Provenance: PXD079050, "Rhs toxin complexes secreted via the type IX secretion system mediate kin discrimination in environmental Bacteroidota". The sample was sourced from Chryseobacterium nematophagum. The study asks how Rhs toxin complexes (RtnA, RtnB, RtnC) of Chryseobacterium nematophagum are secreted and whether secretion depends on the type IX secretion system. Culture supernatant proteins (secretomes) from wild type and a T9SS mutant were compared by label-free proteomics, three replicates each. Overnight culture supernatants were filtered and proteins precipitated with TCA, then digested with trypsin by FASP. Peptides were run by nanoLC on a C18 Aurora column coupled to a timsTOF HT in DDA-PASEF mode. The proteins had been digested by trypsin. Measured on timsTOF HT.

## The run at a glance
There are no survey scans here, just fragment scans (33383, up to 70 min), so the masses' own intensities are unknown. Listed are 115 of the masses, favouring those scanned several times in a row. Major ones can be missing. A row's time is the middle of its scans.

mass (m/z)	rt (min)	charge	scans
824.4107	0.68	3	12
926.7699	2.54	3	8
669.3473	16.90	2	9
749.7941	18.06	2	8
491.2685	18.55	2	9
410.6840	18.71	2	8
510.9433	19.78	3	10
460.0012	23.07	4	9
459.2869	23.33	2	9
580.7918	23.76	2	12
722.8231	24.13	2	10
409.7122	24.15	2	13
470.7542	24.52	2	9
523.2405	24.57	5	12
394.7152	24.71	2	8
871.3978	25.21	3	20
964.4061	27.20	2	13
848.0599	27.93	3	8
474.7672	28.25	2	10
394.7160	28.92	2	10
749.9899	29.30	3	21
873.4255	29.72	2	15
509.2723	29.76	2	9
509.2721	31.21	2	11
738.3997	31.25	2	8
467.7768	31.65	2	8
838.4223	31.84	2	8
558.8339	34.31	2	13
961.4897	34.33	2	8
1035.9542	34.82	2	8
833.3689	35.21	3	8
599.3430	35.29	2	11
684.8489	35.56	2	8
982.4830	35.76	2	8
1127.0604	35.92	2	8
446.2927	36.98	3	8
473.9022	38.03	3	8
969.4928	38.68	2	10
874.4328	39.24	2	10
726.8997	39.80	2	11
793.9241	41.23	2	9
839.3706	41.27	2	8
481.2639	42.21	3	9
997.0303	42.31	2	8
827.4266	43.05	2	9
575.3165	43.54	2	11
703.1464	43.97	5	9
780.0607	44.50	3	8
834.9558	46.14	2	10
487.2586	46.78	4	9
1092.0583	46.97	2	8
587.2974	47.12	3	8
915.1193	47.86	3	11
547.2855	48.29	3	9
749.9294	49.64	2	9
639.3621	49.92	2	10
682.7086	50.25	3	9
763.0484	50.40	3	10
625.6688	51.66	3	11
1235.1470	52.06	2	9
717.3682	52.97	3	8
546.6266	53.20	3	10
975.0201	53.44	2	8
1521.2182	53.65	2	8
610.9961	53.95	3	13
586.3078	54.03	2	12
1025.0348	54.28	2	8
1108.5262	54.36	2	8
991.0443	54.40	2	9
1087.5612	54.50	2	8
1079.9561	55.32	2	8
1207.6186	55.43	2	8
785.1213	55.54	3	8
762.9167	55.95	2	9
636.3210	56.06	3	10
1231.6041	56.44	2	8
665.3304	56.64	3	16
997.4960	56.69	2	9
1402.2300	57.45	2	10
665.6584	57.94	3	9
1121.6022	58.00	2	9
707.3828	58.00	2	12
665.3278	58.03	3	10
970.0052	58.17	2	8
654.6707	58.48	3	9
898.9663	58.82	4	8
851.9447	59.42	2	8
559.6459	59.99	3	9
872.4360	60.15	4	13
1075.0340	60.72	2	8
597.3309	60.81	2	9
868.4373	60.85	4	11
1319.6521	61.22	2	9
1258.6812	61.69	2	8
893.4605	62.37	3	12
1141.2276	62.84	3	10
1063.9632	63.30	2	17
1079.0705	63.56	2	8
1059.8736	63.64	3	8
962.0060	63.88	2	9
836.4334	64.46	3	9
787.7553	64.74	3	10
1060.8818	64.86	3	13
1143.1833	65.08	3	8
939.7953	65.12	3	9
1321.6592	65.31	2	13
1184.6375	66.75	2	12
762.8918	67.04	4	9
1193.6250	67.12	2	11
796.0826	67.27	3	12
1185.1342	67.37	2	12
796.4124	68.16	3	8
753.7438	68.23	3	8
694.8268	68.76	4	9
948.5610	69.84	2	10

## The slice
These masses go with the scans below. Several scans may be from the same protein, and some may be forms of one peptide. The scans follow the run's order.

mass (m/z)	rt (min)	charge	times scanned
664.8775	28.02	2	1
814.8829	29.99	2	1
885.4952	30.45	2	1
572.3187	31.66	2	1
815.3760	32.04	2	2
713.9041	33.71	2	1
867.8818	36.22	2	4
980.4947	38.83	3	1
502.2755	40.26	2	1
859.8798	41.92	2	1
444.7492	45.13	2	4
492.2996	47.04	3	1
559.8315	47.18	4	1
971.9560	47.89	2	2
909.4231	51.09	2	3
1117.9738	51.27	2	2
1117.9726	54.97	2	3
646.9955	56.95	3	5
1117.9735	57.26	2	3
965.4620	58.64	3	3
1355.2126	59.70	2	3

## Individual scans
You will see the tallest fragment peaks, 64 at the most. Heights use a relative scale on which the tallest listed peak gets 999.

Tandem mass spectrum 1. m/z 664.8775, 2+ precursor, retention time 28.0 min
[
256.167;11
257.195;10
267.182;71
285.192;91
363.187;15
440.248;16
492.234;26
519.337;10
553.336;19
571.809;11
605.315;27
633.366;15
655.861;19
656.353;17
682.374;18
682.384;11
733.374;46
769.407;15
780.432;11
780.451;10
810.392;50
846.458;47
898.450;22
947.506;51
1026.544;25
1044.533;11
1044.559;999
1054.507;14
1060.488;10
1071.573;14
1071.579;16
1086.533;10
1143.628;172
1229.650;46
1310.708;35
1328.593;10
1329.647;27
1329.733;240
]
Putative IDs:
1) GKVPTLQIESEK	near certain
From: META domain-containing protein (D1632_12950, A0A3M7LAD6)
Matched peaks: 257.195 is a3, 267.182 is b3-H2O, 285.192 is b3, 363.187 is y3, 440.248 is internal PTLQ, 492.234 is y4, 553.336 is internal PTLQI, 605.315 is y5, 682.374 is internal PTLQIE, 733.374 is y6, 846.458 is y7, 947.506 is y8, 1026.544 is y9-H2O, 1044.559 is y9, 1143.628 is y10

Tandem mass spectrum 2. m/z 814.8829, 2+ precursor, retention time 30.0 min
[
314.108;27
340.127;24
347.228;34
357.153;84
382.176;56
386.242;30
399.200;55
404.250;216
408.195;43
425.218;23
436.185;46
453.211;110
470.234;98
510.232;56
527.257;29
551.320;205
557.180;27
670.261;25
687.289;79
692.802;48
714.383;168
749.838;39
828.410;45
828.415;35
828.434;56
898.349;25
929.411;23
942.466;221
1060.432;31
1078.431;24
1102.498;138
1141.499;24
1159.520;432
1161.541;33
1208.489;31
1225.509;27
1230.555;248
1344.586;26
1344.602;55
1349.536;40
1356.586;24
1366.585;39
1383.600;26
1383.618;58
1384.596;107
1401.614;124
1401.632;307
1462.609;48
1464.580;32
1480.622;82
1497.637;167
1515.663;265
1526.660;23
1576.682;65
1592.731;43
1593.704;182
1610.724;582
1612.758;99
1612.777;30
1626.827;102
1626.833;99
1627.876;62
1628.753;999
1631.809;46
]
Putative IDs:
1) INGNAGC(cam)NNYFGTVK	near certain
From: META domain-containing protein (D1632_12950, A0A3M7LAD6)
Matched peaks: 347.228 is y3, 357.153 is internal NGNA, 382.176 is b4-NH3, 386.242 is y4-H2O, 399.200 is b4, 404.250 is y4, 453.211 is b5-NH3, 470.234 is b5, 510.232 is b6-NH3, 527.257 is b6, 551.320 is y5, 670.261 is b7-NH3, 687.289 is b7, 692.802 is y13-NH3++, 714.383 is y6, 828.434 is y7, 898.349 is b9-NH3, 942.466 is y8, 1060.432 is b10-H2O, 1078.431 is b10, 1102.498 is y9, 1141.499 is y10-H2O, 1159.520 is y10, 1208.489 is b11-NH3, 1225.509 is b11, 1230.555 is y11, 1344.602 is y12, 1383.618 is y13-H2O, 1384.596 is y13-NH3, 1401.614 is y13, 1497.637 is y14-H2O, 1515.663 is y14, 1628.753 is precursor

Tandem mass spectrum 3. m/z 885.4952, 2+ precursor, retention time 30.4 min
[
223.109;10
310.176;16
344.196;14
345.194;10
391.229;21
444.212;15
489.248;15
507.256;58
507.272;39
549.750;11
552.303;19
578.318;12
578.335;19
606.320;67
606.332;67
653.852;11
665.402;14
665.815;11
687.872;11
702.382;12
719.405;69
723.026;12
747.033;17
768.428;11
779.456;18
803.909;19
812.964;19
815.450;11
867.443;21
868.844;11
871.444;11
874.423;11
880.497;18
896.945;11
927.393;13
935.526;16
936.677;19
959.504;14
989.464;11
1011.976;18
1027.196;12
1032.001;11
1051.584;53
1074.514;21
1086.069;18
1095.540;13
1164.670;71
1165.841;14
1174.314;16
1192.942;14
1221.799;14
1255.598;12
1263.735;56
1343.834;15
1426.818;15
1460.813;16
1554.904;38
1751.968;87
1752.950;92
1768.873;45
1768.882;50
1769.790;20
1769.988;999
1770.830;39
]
Putative IDs:
1) TNKYVISGNKLELYK	near certain
From: META domain-containing protein (D1632_12950, A0A3M7LAD6)
Matched peaks: 310.176 is y2, 344.196 is b3, 489.248 is b9++, 507.256 is b4, 552.303 is y4, 578.335 is a5, 606.320 is b5, 702.382 is b6-NH3, 719.405 is b6, 959.504 is b9-H2O, 1051.584 is y9, 1164.670 is y10, 1263.735 is y11, 1426.818 is y12, 1460.813 is b13, 1554.904 is y13, 1769.988 is precursor

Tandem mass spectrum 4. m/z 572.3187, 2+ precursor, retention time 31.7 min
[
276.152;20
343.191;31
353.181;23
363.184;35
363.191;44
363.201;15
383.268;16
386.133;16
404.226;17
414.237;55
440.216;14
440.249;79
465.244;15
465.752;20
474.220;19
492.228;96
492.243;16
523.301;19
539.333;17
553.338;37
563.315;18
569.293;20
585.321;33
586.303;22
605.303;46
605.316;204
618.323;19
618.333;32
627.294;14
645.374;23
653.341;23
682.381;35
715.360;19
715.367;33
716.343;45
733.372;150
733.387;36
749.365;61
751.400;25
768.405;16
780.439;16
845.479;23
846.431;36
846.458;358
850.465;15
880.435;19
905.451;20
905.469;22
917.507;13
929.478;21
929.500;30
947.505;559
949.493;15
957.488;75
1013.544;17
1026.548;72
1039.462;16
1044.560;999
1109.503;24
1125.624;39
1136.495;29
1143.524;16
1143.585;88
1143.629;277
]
Compared with scan 1, the neutral mass is about 185.12 Da lighter. The peaks in common include that scan's y3, y4, y5, y6, y7, y8 and y9.
Putative IDs:
1) VPTLQIESEK	near certain
From: META domain-containing protein (D1632_12950, A0A3M7LAD6)
Matched peaks: 276.152 is y2, 363.184 is y3, 440.249 is internal PTLQ, 465.244 is y8-H2O++, 474.220 is y4-H2O, 492.228 is y4, 553.338 is internal PTLQI, 563.315 is precursor-H2O++, 605.316 is y5, 682.381 is internal PTLQIE, 715.360 is y6-H2O, 716.343 is y6-NH3, 733.372 is y6, 846.458 is y7, 850.465 is b8-H2O, 929.500 is y8-H2O, 947.505 is y8, 1026.548 is y9-H2O, 1044.560 is y9, 1143.629 is precursor

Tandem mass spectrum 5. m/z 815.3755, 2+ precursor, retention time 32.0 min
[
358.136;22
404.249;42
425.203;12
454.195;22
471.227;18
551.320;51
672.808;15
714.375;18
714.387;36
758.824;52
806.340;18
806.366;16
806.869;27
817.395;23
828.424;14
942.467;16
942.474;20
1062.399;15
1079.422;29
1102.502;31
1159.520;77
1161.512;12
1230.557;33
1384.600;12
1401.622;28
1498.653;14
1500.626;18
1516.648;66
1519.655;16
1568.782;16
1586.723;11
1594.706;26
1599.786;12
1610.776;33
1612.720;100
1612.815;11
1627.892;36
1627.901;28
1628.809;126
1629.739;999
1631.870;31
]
Against scan 2, the neutral mass is about 0.99 Da heavier. The peaks in common include scan 2's y5, y6, y7, y8, y9, y10, y11 and y13. Shifted by that mass: that scan's b10 to 1079.422, y14 to 1516.648.
Putative IDs:
1) IN(deam)GNAGC(cam)NNYFGTVK	near certain
From: META domain-containing protein (D1632_12950, A0A3M7LAD6)
Matched peaks: 358.136 is internal N(deam)GNA, 404.249 is y4, 454.195 is b5-NH3, 551.320 is y5, 672.808 is y12++, 714.387 is y6, 758.824 is y14++, 806.366 is precursor-H2O++, 806.869 is precursor-H2O++ M+1, 828.424 is y7, 942.467 is y8, 1062.399 is b10-NH3, 1079.422 is b10, 1102.502 is y9, 1159.520 is y10, 1230.557 is y11, 1384.600 is y13-NH3, 1401.622 is y13, 1498.653 is y14-H2O, 1516.648 is y14, 1629.739 is precursor

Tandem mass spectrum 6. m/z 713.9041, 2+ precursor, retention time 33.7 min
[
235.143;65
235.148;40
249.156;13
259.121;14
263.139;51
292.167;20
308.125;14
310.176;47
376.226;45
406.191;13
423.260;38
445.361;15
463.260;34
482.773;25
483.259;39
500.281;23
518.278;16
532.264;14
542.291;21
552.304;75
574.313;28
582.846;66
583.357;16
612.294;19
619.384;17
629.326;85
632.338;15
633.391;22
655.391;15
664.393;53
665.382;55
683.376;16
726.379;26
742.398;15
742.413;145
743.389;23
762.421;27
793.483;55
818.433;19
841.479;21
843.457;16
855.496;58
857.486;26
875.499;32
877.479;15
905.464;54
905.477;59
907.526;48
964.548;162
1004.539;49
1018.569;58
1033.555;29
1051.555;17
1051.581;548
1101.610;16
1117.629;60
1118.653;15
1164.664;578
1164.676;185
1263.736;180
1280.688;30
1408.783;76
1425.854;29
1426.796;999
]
Relative to scan 3, this peptide measures about 343.18 Da lighter. The peaks in common include scan 3's y2, y4, y9, y10 and y11. Shifted by that mass: scan 3's b5 to 263.139 (b2 here), b6 to 376.226 (b3 here), b13 to 1117.629 (b10 here).
Putative IDs:
1) YVISGNKLELYK	near certain
From: META domain-containing protein (D1632_12950, A0A3M7LAD6)
Matched peaks: 235.143 is a2, 263.139 is b2, 292.167 is y2-H2O, 310.176 is y2, 376.226 is b3, 423.260 is y3, 463.260 is b4, 482.773 is y8++, 552.304 is y4, 574.313 is y10-NH3++, 632.338 is b11-NH3++, 665.382 is y5, 762.421 is b7, 793.483 is y6, 857.486 is b8-H2O, 875.499 is b8, 907.526 is y7, 964.548 is y8, 1004.539 is b9, 1033.555 is y9-H2O, 1051.581 is y9, 1117.629 is b10, 1164.664 is y10, 1263.736 is y11, 1280.688 is b11, 1426.796 is precursor

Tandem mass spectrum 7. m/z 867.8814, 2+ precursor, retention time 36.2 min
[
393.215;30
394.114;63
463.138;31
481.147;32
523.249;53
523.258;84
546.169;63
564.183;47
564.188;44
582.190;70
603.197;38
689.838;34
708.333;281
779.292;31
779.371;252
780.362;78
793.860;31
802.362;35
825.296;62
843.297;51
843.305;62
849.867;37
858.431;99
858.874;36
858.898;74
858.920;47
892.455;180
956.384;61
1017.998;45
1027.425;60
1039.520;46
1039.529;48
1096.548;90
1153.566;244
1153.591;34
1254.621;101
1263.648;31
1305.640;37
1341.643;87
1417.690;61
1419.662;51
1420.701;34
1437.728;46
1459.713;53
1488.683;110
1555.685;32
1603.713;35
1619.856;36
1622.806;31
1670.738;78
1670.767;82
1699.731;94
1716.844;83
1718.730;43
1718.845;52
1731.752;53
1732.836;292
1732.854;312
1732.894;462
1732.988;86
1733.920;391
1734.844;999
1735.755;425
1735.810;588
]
Putative IDs:
1) MDM(ox)STGGFLAGQMGSTK	near certain
From: META domain-containing protein (D1632_12950, A0A3M7LAD6)
Matched peaks: 394.114 is b3, 463.138 is b4-H2O, 481.147 is b4, 523.258 is y5, 564.183 is b5-H2O, 582.190 is b5, 708.333 is y7, 779.371 is y8, 793.860 is y16-NH3++, 802.362 is y16++, 825.296 is b8-H2O, 843.305 is b8, 858.874 is precursor-H2O++, 892.455 is y9, 956.384 is b9, 1027.425 is b10, 1039.520 is y10, 1096.548 is y11, 1153.566 is y12, 1254.621 is y13, 1341.643 is y14, 1488.683 is y15, 1603.713 is y16

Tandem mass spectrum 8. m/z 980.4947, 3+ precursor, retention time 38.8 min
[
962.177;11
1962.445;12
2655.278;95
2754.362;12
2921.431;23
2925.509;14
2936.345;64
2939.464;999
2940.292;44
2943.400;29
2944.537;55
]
Putative IDs:
1) GKVPTLQIESEKIN(deam)GNAGC(cam)NNYFGTVK	long shot
2) GKVPTLQ(deam)IESEKINGNAGC(cam)NNYFGTVK	long shot
3) GKVPTLQIESEKINGN(deam)AGC(cam)NNYFGTVK	long shot
4) GKVPTLQIESEKINGNAGC(cam)N(deam)NYFGTVK	long shot
The peaks do not settle the modification site.
From: META domain-containing protein (D1632_12950, A0A3M7LAD6), if the peptide is right
Matched peaks (best match): 2655.278 is y24, 2754.362 is y25, 2939.464 is precursor

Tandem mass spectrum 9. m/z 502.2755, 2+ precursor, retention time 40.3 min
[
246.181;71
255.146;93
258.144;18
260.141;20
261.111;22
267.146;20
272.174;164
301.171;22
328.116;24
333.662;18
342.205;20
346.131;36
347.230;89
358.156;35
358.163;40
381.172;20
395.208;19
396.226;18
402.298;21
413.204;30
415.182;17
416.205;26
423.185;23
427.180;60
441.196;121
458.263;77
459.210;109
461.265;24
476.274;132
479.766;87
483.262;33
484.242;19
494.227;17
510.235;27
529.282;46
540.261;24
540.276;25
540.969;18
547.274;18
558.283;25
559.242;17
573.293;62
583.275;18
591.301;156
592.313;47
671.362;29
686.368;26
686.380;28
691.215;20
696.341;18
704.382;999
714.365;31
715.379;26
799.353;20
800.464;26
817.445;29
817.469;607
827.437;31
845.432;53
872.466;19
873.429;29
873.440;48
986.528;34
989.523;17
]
Putative IDs:
1) WILDETVK	near certain
From: META domain-containing protein (D1632_12950, A0A3M7LAD6)
Matched peaks: 246.181 is y2, 272.174 is a2, 342.205 is internal ILD, 347.230 is y3, 358.163 is internal LDE, 458.263 is y4-H2O, 459.210 is internal LDET, 476.274 is y4, 573.293 is y5-H2O, 591.301 is y5, 686.368 is y6-H2O, 704.382 is y6, 817.469 is y7

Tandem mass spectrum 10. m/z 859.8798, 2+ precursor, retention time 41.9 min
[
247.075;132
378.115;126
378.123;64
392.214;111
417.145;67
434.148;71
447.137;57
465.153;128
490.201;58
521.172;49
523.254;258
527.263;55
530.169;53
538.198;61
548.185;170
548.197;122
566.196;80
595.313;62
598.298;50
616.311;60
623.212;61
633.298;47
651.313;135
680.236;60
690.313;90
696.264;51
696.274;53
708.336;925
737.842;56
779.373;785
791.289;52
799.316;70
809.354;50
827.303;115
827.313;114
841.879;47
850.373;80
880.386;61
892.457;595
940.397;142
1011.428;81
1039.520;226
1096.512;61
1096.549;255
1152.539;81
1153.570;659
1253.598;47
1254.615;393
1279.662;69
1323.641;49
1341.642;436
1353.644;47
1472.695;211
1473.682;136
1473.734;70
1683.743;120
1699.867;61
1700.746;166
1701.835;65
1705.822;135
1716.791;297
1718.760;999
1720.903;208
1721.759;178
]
Compared with scan 7, the neutral mass is about 16.00 Da lighter. Recurring here: scan 7's y7, y8, y9, y10, y11, y12, y13 and y14. Moved by the same mass: scan 7's b3 to 378.115, b4 to 465.153, b5 to 566.196, b8 to 827.303, b9 to 940.397.
Putative IDs:
1) MDMSTGGFLAGQMGSTK	near certain
From: META domain-containing protein (D1632_12950, A0A3M7LAD6)
Matched peaks: 247.075 is b2, 378.115 is b3, 392.214 is y4, 447.137 is b4-H2O, 465.153 is b4, 523.254 is y5, 538.198 is a5, 548.185 is b5-H2O, 566.196 is b5, 623.212 is b6, 633.298 is y6-H2O, 651.313 is y6, 680.236 is b7, 708.336 is y7, 779.373 is y8, 799.316 is a8, 827.303 is b8, 892.457 is y9, 940.397 is b9, 1011.428 is b10, 1039.520 is y10, 1096.549 is y11, 1153.570 is y12, 1254.615 is y13, 1323.641 is y14-H2O, 1341.642 is y14, 1472.695 is y15, 1718.760 is precursor

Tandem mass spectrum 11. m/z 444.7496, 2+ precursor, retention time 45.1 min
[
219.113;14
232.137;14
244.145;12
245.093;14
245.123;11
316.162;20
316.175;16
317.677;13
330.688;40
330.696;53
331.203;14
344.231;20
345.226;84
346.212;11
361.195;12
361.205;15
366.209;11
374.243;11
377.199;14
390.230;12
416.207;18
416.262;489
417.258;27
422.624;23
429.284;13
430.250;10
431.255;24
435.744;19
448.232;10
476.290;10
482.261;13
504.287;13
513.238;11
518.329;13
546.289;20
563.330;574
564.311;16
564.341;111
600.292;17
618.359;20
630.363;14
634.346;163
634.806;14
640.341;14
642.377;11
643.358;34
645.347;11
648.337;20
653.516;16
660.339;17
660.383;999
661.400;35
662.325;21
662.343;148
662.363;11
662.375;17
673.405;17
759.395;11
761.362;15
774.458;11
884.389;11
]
Putative IDs:
1) DLPFALGR	near certain
From: Thiol peroxidase (tpx, A0A3M7LAJ6)
Matched peaks: 219.113 is internal FA, 330.696 is y6++, 345.226 is y3, 416.262 is y4, 435.744 is precursor-H2O++, 563.330 is y5, 643.358 is y6-NH3, 660.383 is y6

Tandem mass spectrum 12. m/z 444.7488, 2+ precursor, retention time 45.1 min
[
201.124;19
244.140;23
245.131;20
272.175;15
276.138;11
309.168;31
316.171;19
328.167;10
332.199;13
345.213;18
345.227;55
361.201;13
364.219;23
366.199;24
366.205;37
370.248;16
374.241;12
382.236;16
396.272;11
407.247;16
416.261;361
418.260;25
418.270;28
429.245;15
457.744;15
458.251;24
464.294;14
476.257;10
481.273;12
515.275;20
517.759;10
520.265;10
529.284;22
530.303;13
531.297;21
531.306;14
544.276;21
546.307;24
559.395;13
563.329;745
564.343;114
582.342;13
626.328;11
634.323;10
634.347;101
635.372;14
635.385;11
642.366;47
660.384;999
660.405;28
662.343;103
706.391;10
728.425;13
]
Same precursor as scan 11 and at about the same time. Shared peaks include that scan's y3, y4, y5 and y6.
Putative IDs:
1) DLPFALGR	very likely
From: Thiol peroxidase (tpx, A0A3M7LAJ6)
Matched peaks: 201.124 is a2, 332.199 is internal FAL, 345.227 is y3, 416.261 is y4, 544.276 is b5, 546.307 is y5-NH3, 563.329 is y5, 660.384 is y6

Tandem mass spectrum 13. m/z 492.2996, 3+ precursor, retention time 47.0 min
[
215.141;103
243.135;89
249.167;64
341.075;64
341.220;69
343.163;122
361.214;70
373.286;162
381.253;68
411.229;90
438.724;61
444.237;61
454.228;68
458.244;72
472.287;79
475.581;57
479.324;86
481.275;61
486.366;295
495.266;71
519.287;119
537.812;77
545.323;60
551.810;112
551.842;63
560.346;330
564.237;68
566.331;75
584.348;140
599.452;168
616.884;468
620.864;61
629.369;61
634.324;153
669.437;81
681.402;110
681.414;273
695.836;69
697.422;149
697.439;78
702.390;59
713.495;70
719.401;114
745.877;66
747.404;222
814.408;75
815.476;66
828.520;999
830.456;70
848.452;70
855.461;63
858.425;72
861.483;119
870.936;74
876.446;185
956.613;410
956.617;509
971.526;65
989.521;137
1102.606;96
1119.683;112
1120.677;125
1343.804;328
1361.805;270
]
Putative IDs:
1) LELYKDNLLLLK	near certain
From: META domain-containing protein (D1632_12950, A0A3M7LAD6)
Matched peaks: 215.141 is a2, 243.135 is b2, 341.220 is internal NLL, 343.163 is internal DNL, 373.286 is y3, 438.724 is b7++, 486.366 is y4, 495.266 is b8++, 519.287 is b4, 551.810 is b9++, 560.346 is y9++, 599.452 is y5, 616.884 is y10++, 629.369 is b5-H2O, 681.402 is y11++, 713.495 is y6, 828.520 is y7, 848.452 is a7, 858.425 is b7-H2O, 876.446 is b7, 956.613 is y8, 971.526 is b8-H2O, 989.521 is b8, 1102.606 is b9, 1119.683 is y9, 1120.677 is y9 M+1, 1343.804 is y11-H2O, 1361.805 is y11

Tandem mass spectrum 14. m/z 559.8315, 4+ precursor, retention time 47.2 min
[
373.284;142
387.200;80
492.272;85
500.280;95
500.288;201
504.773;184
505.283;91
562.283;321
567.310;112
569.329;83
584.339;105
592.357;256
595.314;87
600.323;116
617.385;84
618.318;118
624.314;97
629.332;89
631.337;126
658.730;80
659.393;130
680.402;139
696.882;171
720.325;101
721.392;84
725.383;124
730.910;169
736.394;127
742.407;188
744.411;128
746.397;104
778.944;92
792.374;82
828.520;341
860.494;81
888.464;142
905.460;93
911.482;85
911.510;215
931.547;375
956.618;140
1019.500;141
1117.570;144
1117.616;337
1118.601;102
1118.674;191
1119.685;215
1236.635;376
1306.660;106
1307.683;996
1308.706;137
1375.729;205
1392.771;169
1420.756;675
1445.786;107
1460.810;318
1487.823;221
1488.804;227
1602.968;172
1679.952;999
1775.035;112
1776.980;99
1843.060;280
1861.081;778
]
Compared with scan 13, the neutral mass is about 761.42 Da heavier. The peaks in common include scan 13's y3, y7, y8 and y9.
Putative IDs:
1) YVISGNKLELYKDNLLLLK	very likely
From: META domain-containing protein (D1632_12950, A0A3M7LAD6)
Matched peaks: 373.284 is y3, 387.200 is internal SGNK, 658.730 is y17+++, 744.411 is b7-H2O, 828.520 is y7, 956.618 is y8, 1117.616 is b10, 1119.685 is y9, 1602.968 is y13, 1843.060 is y16-H2O, 1861.081 is y16

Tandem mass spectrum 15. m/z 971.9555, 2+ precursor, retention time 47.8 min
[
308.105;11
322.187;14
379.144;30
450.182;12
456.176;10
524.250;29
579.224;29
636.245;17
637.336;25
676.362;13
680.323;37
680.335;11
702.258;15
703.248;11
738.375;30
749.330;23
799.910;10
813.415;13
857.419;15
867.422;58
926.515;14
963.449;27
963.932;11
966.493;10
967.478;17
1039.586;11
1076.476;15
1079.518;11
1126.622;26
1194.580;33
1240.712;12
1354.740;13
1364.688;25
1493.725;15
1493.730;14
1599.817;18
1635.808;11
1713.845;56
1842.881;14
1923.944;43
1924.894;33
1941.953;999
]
Putative IDs:
1) FC(cam)AAEGLNNVETLSDFR	near certain
From: Thiol peroxidase (tpx, A0A3M7LAJ6)
Matched peaks: 308.105 is b2, 322.187 is y2, 379.144 is b3, 450.182 is b4, 524.250 is y4, 579.224 is b5, 636.245 is b6, 637.336 is y5, 738.375 is y6, 749.330 is b7, 867.422 is y7, 963.449 is precursor-NH3++, 966.493 is y8, 1076.476 is b10, 1194.580 is y10, 1364.688 is y12, 1493.725 is y13, 1635.808 is y15

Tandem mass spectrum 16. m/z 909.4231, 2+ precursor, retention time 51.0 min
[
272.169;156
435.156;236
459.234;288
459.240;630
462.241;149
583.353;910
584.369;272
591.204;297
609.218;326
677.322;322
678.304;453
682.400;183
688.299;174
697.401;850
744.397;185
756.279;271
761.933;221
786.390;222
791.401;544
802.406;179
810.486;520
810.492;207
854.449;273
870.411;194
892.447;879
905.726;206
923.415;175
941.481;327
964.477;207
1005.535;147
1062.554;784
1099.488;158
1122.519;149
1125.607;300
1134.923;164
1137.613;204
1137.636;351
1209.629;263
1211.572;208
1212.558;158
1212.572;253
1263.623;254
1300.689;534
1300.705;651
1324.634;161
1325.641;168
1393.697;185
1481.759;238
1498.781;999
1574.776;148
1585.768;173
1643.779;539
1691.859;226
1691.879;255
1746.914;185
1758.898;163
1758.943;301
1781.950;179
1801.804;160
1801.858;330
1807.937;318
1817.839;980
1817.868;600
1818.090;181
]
Putative IDs:
1) SSFGDDFGLTITDSPMK	near certain
From: Thiol peroxidase (tpx, A0A3M7LAJ6)
Matched peaks: 435.156 is internal FGDD, 462.241 is y4, 591.204 is b6-H2O, 609.218 is b6, 756.279 is b7, 791.401 is y7, 892.447 is y8, 1005.535 is y9, 1062.554 is y10, 1122.519 is b11-H2O, 1209.629 is y11, 1324.634 is y12, 1325.641 is y12 M+1, 1643.779 is y15, 1817.839 is precursor

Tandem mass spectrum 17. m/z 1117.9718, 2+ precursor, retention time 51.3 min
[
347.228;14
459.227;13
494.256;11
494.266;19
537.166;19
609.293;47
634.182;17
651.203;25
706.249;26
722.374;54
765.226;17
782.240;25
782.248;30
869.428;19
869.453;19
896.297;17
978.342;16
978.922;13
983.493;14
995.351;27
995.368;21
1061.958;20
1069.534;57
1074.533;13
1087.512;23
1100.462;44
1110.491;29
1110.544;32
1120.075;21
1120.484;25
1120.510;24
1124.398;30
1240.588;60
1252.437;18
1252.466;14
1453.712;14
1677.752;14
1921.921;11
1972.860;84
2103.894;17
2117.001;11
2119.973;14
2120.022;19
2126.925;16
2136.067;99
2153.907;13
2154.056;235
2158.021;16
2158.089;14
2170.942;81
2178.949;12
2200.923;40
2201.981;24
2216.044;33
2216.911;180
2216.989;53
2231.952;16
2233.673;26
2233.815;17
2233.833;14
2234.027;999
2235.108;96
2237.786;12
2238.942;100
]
Putative IDs:
1) MMC(cam)NNMNVEQNFLDM(ox)ISK	near certain
From: META domain-containing protein (D1632_12950, A0A3M7LAD6)
Matched peaks: 347.228 is y3, 494.266 is y4, 537.166 is b4, 609.293 is y5, 634.182 is b5-NH3, 651.203 is b5, 722.374 is y6, 765.226 is b6-NH3, 782.248 is b6, 869.453 is y7, 896.297 is b7, 978.342 is b8-NH3, 983.493 is y8, 995.351 is b8, 1124.398 is b9, 1240.588 is y10, 1252.466 is b10, 1453.712 is y12, 1972.860 is y16, 2103.894 is y17

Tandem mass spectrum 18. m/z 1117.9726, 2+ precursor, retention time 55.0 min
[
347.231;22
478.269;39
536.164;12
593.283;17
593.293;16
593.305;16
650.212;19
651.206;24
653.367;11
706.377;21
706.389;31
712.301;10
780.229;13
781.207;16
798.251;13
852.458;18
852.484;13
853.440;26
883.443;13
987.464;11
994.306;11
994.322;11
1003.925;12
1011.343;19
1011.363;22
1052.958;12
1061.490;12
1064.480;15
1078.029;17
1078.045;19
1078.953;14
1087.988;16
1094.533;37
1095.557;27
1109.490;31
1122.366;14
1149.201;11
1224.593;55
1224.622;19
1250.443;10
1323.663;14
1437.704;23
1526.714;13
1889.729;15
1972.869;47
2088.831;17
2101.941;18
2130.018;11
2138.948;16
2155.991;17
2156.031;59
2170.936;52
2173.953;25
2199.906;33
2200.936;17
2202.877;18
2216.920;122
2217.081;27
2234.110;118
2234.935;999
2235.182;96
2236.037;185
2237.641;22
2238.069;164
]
The same precursor as scan 17, but 4 min later. A modification may sit on another residue here, which would move the fragments between the two sites. Recurring here: that scan's b5, y3 and y16.
Putative IDs:
1) MMC(cam)NNM(ox)NVEQNFLDMISK	very likely
From: META domain-containing protein (D1632_12950, A0A3M7LAD6)
Matched peaks: 347.231 is y3, 478.269 is y4, 593.293 is y5, 651.206 is b5, 706.377 is y6, 780.229 is b6-H2O, 781.207 is b6-NH3, 798.251 is b6, 853.440 is y7, 994.322 is b8-NH3, 1011.343 is b8, 1095.557 is y9, 1122.366 is b9-H2O, 1224.593 is y10, 1250.443 is b10-H2O, 1323.663 is y11, 1437.704 is y12, 1972.869 is y16, 2088.831 is b17, 2234.935 is precursor

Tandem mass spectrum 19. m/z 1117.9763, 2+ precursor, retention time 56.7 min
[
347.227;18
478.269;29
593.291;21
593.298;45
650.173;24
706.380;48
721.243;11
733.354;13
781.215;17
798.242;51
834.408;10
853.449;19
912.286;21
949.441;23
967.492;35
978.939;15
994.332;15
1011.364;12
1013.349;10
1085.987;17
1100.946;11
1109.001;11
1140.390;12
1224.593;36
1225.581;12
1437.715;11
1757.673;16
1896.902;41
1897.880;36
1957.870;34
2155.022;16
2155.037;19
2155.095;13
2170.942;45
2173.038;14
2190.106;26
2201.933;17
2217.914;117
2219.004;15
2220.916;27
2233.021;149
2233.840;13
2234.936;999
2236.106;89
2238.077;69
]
Same precursor as scan 18, but 2 min later. A modification may sit on another residue here, which would move the fragments between the two sites. The peaks in common include that scan's b8, y3, y4, y5, y6, y7, y10 and y12.
Putative IDs:
1) MM(ox)C(cam)NNMNVEQNFLDMISK	toss-up
2) M(ox)MC(cam)NNMNVEQNFLDMISK	toss-up
The peaks do not settle the modification site.
From: META domain-containing protein (D1632_12950, A0A3M7LAD6)
Matched peaks (best match): 347.227 is y3, 478.269 is y4, 593.298 is y5, 650.173 is b5-NH3, 706.380 is y6, 781.215 is b6-NH3, 798.242 is b6, 853.449 is y7, 912.286 is b7, 967.492 is y8, 978.939 is y16++, 994.332 is b8-NH3, 1011.364 is b8, 1140.390 is b9, 1224.593 is y10, 1437.715 is y12, 1757.673 is b14, 2234.936 is precursor

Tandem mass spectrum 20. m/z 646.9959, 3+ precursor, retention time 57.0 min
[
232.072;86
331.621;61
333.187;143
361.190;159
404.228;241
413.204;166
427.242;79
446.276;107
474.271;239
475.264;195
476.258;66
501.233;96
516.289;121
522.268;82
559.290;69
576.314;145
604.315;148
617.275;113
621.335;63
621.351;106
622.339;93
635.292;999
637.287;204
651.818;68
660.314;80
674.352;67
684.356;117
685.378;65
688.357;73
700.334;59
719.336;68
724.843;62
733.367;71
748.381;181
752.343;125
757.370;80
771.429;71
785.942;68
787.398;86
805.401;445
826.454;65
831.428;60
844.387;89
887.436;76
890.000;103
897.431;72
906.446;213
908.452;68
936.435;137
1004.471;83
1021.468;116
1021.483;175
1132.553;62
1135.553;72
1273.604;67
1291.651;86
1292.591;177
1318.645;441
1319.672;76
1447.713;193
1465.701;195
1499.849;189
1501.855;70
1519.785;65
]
Putative IDs:
1) VFNIFPSIDTGIC(cam)AASAR	near certain
From: Thiol peroxidase (tpx, A0A3M7LAJ6)
Matched peaks: 333.187 is y3, 361.190 is b3, 404.228 is y4, 413.204 is internal PSID, 446.276 is a4, 474.271 is b4, 475.264 is y5, 604.315 is b5-NH3, 617.275 is y6-H2O, 621.335 is b5, 635.292 is y6, 724.843 is y14-NH3++, 733.367 is y14++, 748.381 is y7, 787.398 is y8-H2O, 805.401 is y8, 906.446 is y9, 1021.468 is y10, 1318.645 is y13, 1447.713 is b13-NH3, 1465.701 is y14

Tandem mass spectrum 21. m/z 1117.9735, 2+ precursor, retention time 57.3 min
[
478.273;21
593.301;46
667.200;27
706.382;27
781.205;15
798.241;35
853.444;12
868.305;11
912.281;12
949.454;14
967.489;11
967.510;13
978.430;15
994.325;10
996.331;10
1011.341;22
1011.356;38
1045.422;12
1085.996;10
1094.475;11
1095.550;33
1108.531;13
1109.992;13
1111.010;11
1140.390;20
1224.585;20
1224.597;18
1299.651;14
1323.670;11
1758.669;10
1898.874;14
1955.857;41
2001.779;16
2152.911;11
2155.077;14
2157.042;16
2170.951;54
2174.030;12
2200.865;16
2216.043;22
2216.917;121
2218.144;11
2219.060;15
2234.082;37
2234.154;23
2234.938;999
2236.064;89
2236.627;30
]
Same precursor as scan 18, but 2 min later. A modification may sit on another residue here, which would move the fragments between the two sites. Shared peaks include scan 18's b8, y4, y5, y6, y7, y9, y10 and y11.
Putative IDs:
1) M(ox)MC(cam)NNMNVEQNFLDMISK	toss-up
2) MM(ox)C(cam)NNMNVEQNFLDMISK	toss-up
The peaks do not settle the modification site.
From: META domain-containing protein (D1632_12950, A0A3M7LAD6)
Matched peaks (best match): 478.273 is y4, 593.301 is y5, 667.200 is b5, 706.382 is y6, 781.205 is b6-NH3, 798.241 is b6, 853.444 is y7, 912.281 is b7, 967.489 is y8, 994.325 is b8-NH3, 1011.356 is b8, 1095.550 is y9, 1140.390 is b9, 1224.597 is y10, 1323.670 is y11, 2001.779 is b16, 2234.938 is precursor

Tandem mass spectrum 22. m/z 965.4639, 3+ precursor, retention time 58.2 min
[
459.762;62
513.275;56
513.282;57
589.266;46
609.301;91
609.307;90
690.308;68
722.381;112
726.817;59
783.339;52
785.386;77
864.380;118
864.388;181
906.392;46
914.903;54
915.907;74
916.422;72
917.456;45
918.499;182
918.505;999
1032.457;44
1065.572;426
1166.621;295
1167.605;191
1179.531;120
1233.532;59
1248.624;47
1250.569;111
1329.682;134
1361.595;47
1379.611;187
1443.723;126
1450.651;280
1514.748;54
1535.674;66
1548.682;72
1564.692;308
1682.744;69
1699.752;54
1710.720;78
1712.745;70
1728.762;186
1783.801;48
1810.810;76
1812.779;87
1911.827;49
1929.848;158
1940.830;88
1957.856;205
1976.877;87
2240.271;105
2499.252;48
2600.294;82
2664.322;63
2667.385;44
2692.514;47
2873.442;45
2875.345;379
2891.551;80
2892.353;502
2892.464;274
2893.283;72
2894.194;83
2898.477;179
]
Putative IDs: no peptide assigned
Part of the spectrum fits: KNNGVC(cam)IMDFAEANYTFPVINSNFK/3 at m/z 965.13, with 513.275 is b5, 609.301 is y5, 722.381 is y6, 918.505 is y8, 1032.457 is b9, 1065.572 is y9, 1166.621 is y10, 1179.531 is b10, 1250.569 is b11, 1329.682 is y11, 1379.611 is b12, 1443.723 is y12, 1450.651 is b13, 1564.692 is b14

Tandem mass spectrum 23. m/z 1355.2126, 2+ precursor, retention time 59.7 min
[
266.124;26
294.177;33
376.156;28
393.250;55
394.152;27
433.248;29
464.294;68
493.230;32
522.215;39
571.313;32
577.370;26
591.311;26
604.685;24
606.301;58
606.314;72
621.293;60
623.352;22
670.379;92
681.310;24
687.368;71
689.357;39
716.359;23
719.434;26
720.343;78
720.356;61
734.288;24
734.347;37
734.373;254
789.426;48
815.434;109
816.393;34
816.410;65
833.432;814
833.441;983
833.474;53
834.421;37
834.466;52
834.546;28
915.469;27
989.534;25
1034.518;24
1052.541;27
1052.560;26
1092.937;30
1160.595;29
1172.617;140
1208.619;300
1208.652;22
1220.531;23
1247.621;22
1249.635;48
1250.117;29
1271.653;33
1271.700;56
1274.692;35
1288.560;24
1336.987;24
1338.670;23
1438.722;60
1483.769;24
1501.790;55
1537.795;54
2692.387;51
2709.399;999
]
Putative IDs:
1) VIYTEQVPEIVTEPNYDAALAVFK	near certain
From: Thiol peroxidase (tpx, A0A3M7LAJ6)
Matched peaks: 294.177 is y2, 393.250 is y3, 464.294 is y4, 577.370 is y5, 606.314 is b5, 716.359 is b6-H2O, 719.434 is y7, 734.373 is b6, 815.434 is b7-H2O, 816.410 is b7-NH3, 833.441 is b7, 834.466 is y8, 1052.560 is y19++, 1172.617 is b10, 1208.619 is y11, 1271.700 is b11, 1438.722 is y13, 1483.769 is b13-H2O, 1501.790 is b13, 1537.795 is y14, 2709.399 is precursor

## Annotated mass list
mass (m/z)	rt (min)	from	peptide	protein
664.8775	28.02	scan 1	GKVPTLQIESEK	META domain-containing protein (A0A3M7LAD6)
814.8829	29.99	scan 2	INGNAGC(cam)NNYFGTVK	META domain-containing protein (A0A3M7LAD6)
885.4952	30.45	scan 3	TNKYVISGNKLELYK	META domain-containing protein (A0A3M7LAD6)
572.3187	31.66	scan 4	VPTLQIESEK	META domain-containing protein (A0A3M7LAD6)
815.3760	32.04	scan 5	IN(deam)GNAGC(cam)NNYFGTVK	META domain-containing protein (A0A3M7LAD6)
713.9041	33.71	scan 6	YVISGNKLELYK	META domain-containing protein (A0A3M7LAD6)
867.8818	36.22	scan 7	MDM(ox)STGGFLAGQMGSTK	META domain-containing protein (A0A3M7LAD6)
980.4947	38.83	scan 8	GKVPTLQIESEKIN(deam)GNAGC(cam)NNYFGTVK (only a guess)	META domain-containing protein (A0A3M7LAD6), if the peptide is right
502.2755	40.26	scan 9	WILDETVK	META domain-containing protein (A0A3M7LAD6)
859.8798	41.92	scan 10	MDMSTGGFLAGQMGSTK	META domain-containing protein (A0A3M7LAD6)
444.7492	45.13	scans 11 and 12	DLPFALGR	tpx
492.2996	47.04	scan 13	LELYKDNLLLLK	META domain-containing protein (A0A3M7LAD6)
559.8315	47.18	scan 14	YVISGNKLELYKDNLLLLK	META domain-containing protein (A0A3M7LAD6)
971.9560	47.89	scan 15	FC(cam)AAEGLNNVETLSDFR	tpx
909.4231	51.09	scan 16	SSFGDDFGLTITDSPMK	tpx
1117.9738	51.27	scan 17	MMC(cam)NNMNVEQNFLDM(ox)ISK	META domain-containing protein (A0A3M7LAD6)
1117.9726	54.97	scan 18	MMC(cam)NNM(ox)NVEQNFLDMISK	META domain-containing protein (A0A3M7LAD6)
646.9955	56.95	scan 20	VFNIFPSIDTGIC(cam)AASAR	tpx
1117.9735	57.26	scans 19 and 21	M(ox)MC(cam)NNMNVEQNFLDMISK (site uncertain)	META domain-containing protein (A0A3M7LAD6)
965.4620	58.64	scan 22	not assigned	-
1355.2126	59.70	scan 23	VIYTEQVPEIVTEPNYDAALAVFK	tpx

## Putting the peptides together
- Scans 1, 2, 3, 4, 5, 6, 7, 9, 10, 13, 14, 17, 18, 19 and 21: 10 peptides of META domain-containing protein (D1632_12950, A0A3M7LAD6). These scans cover residues 40-131 of its 136 residues. Scan 8 may belong here too.
- Scans 11, 12, 15, 16, 20 and 23: 5 peptides of Thiol peroxidase (tpx, A0A3M7LAJ6). These scans cover residues 49-66, 86-127 and 143-166 of its 166 residues.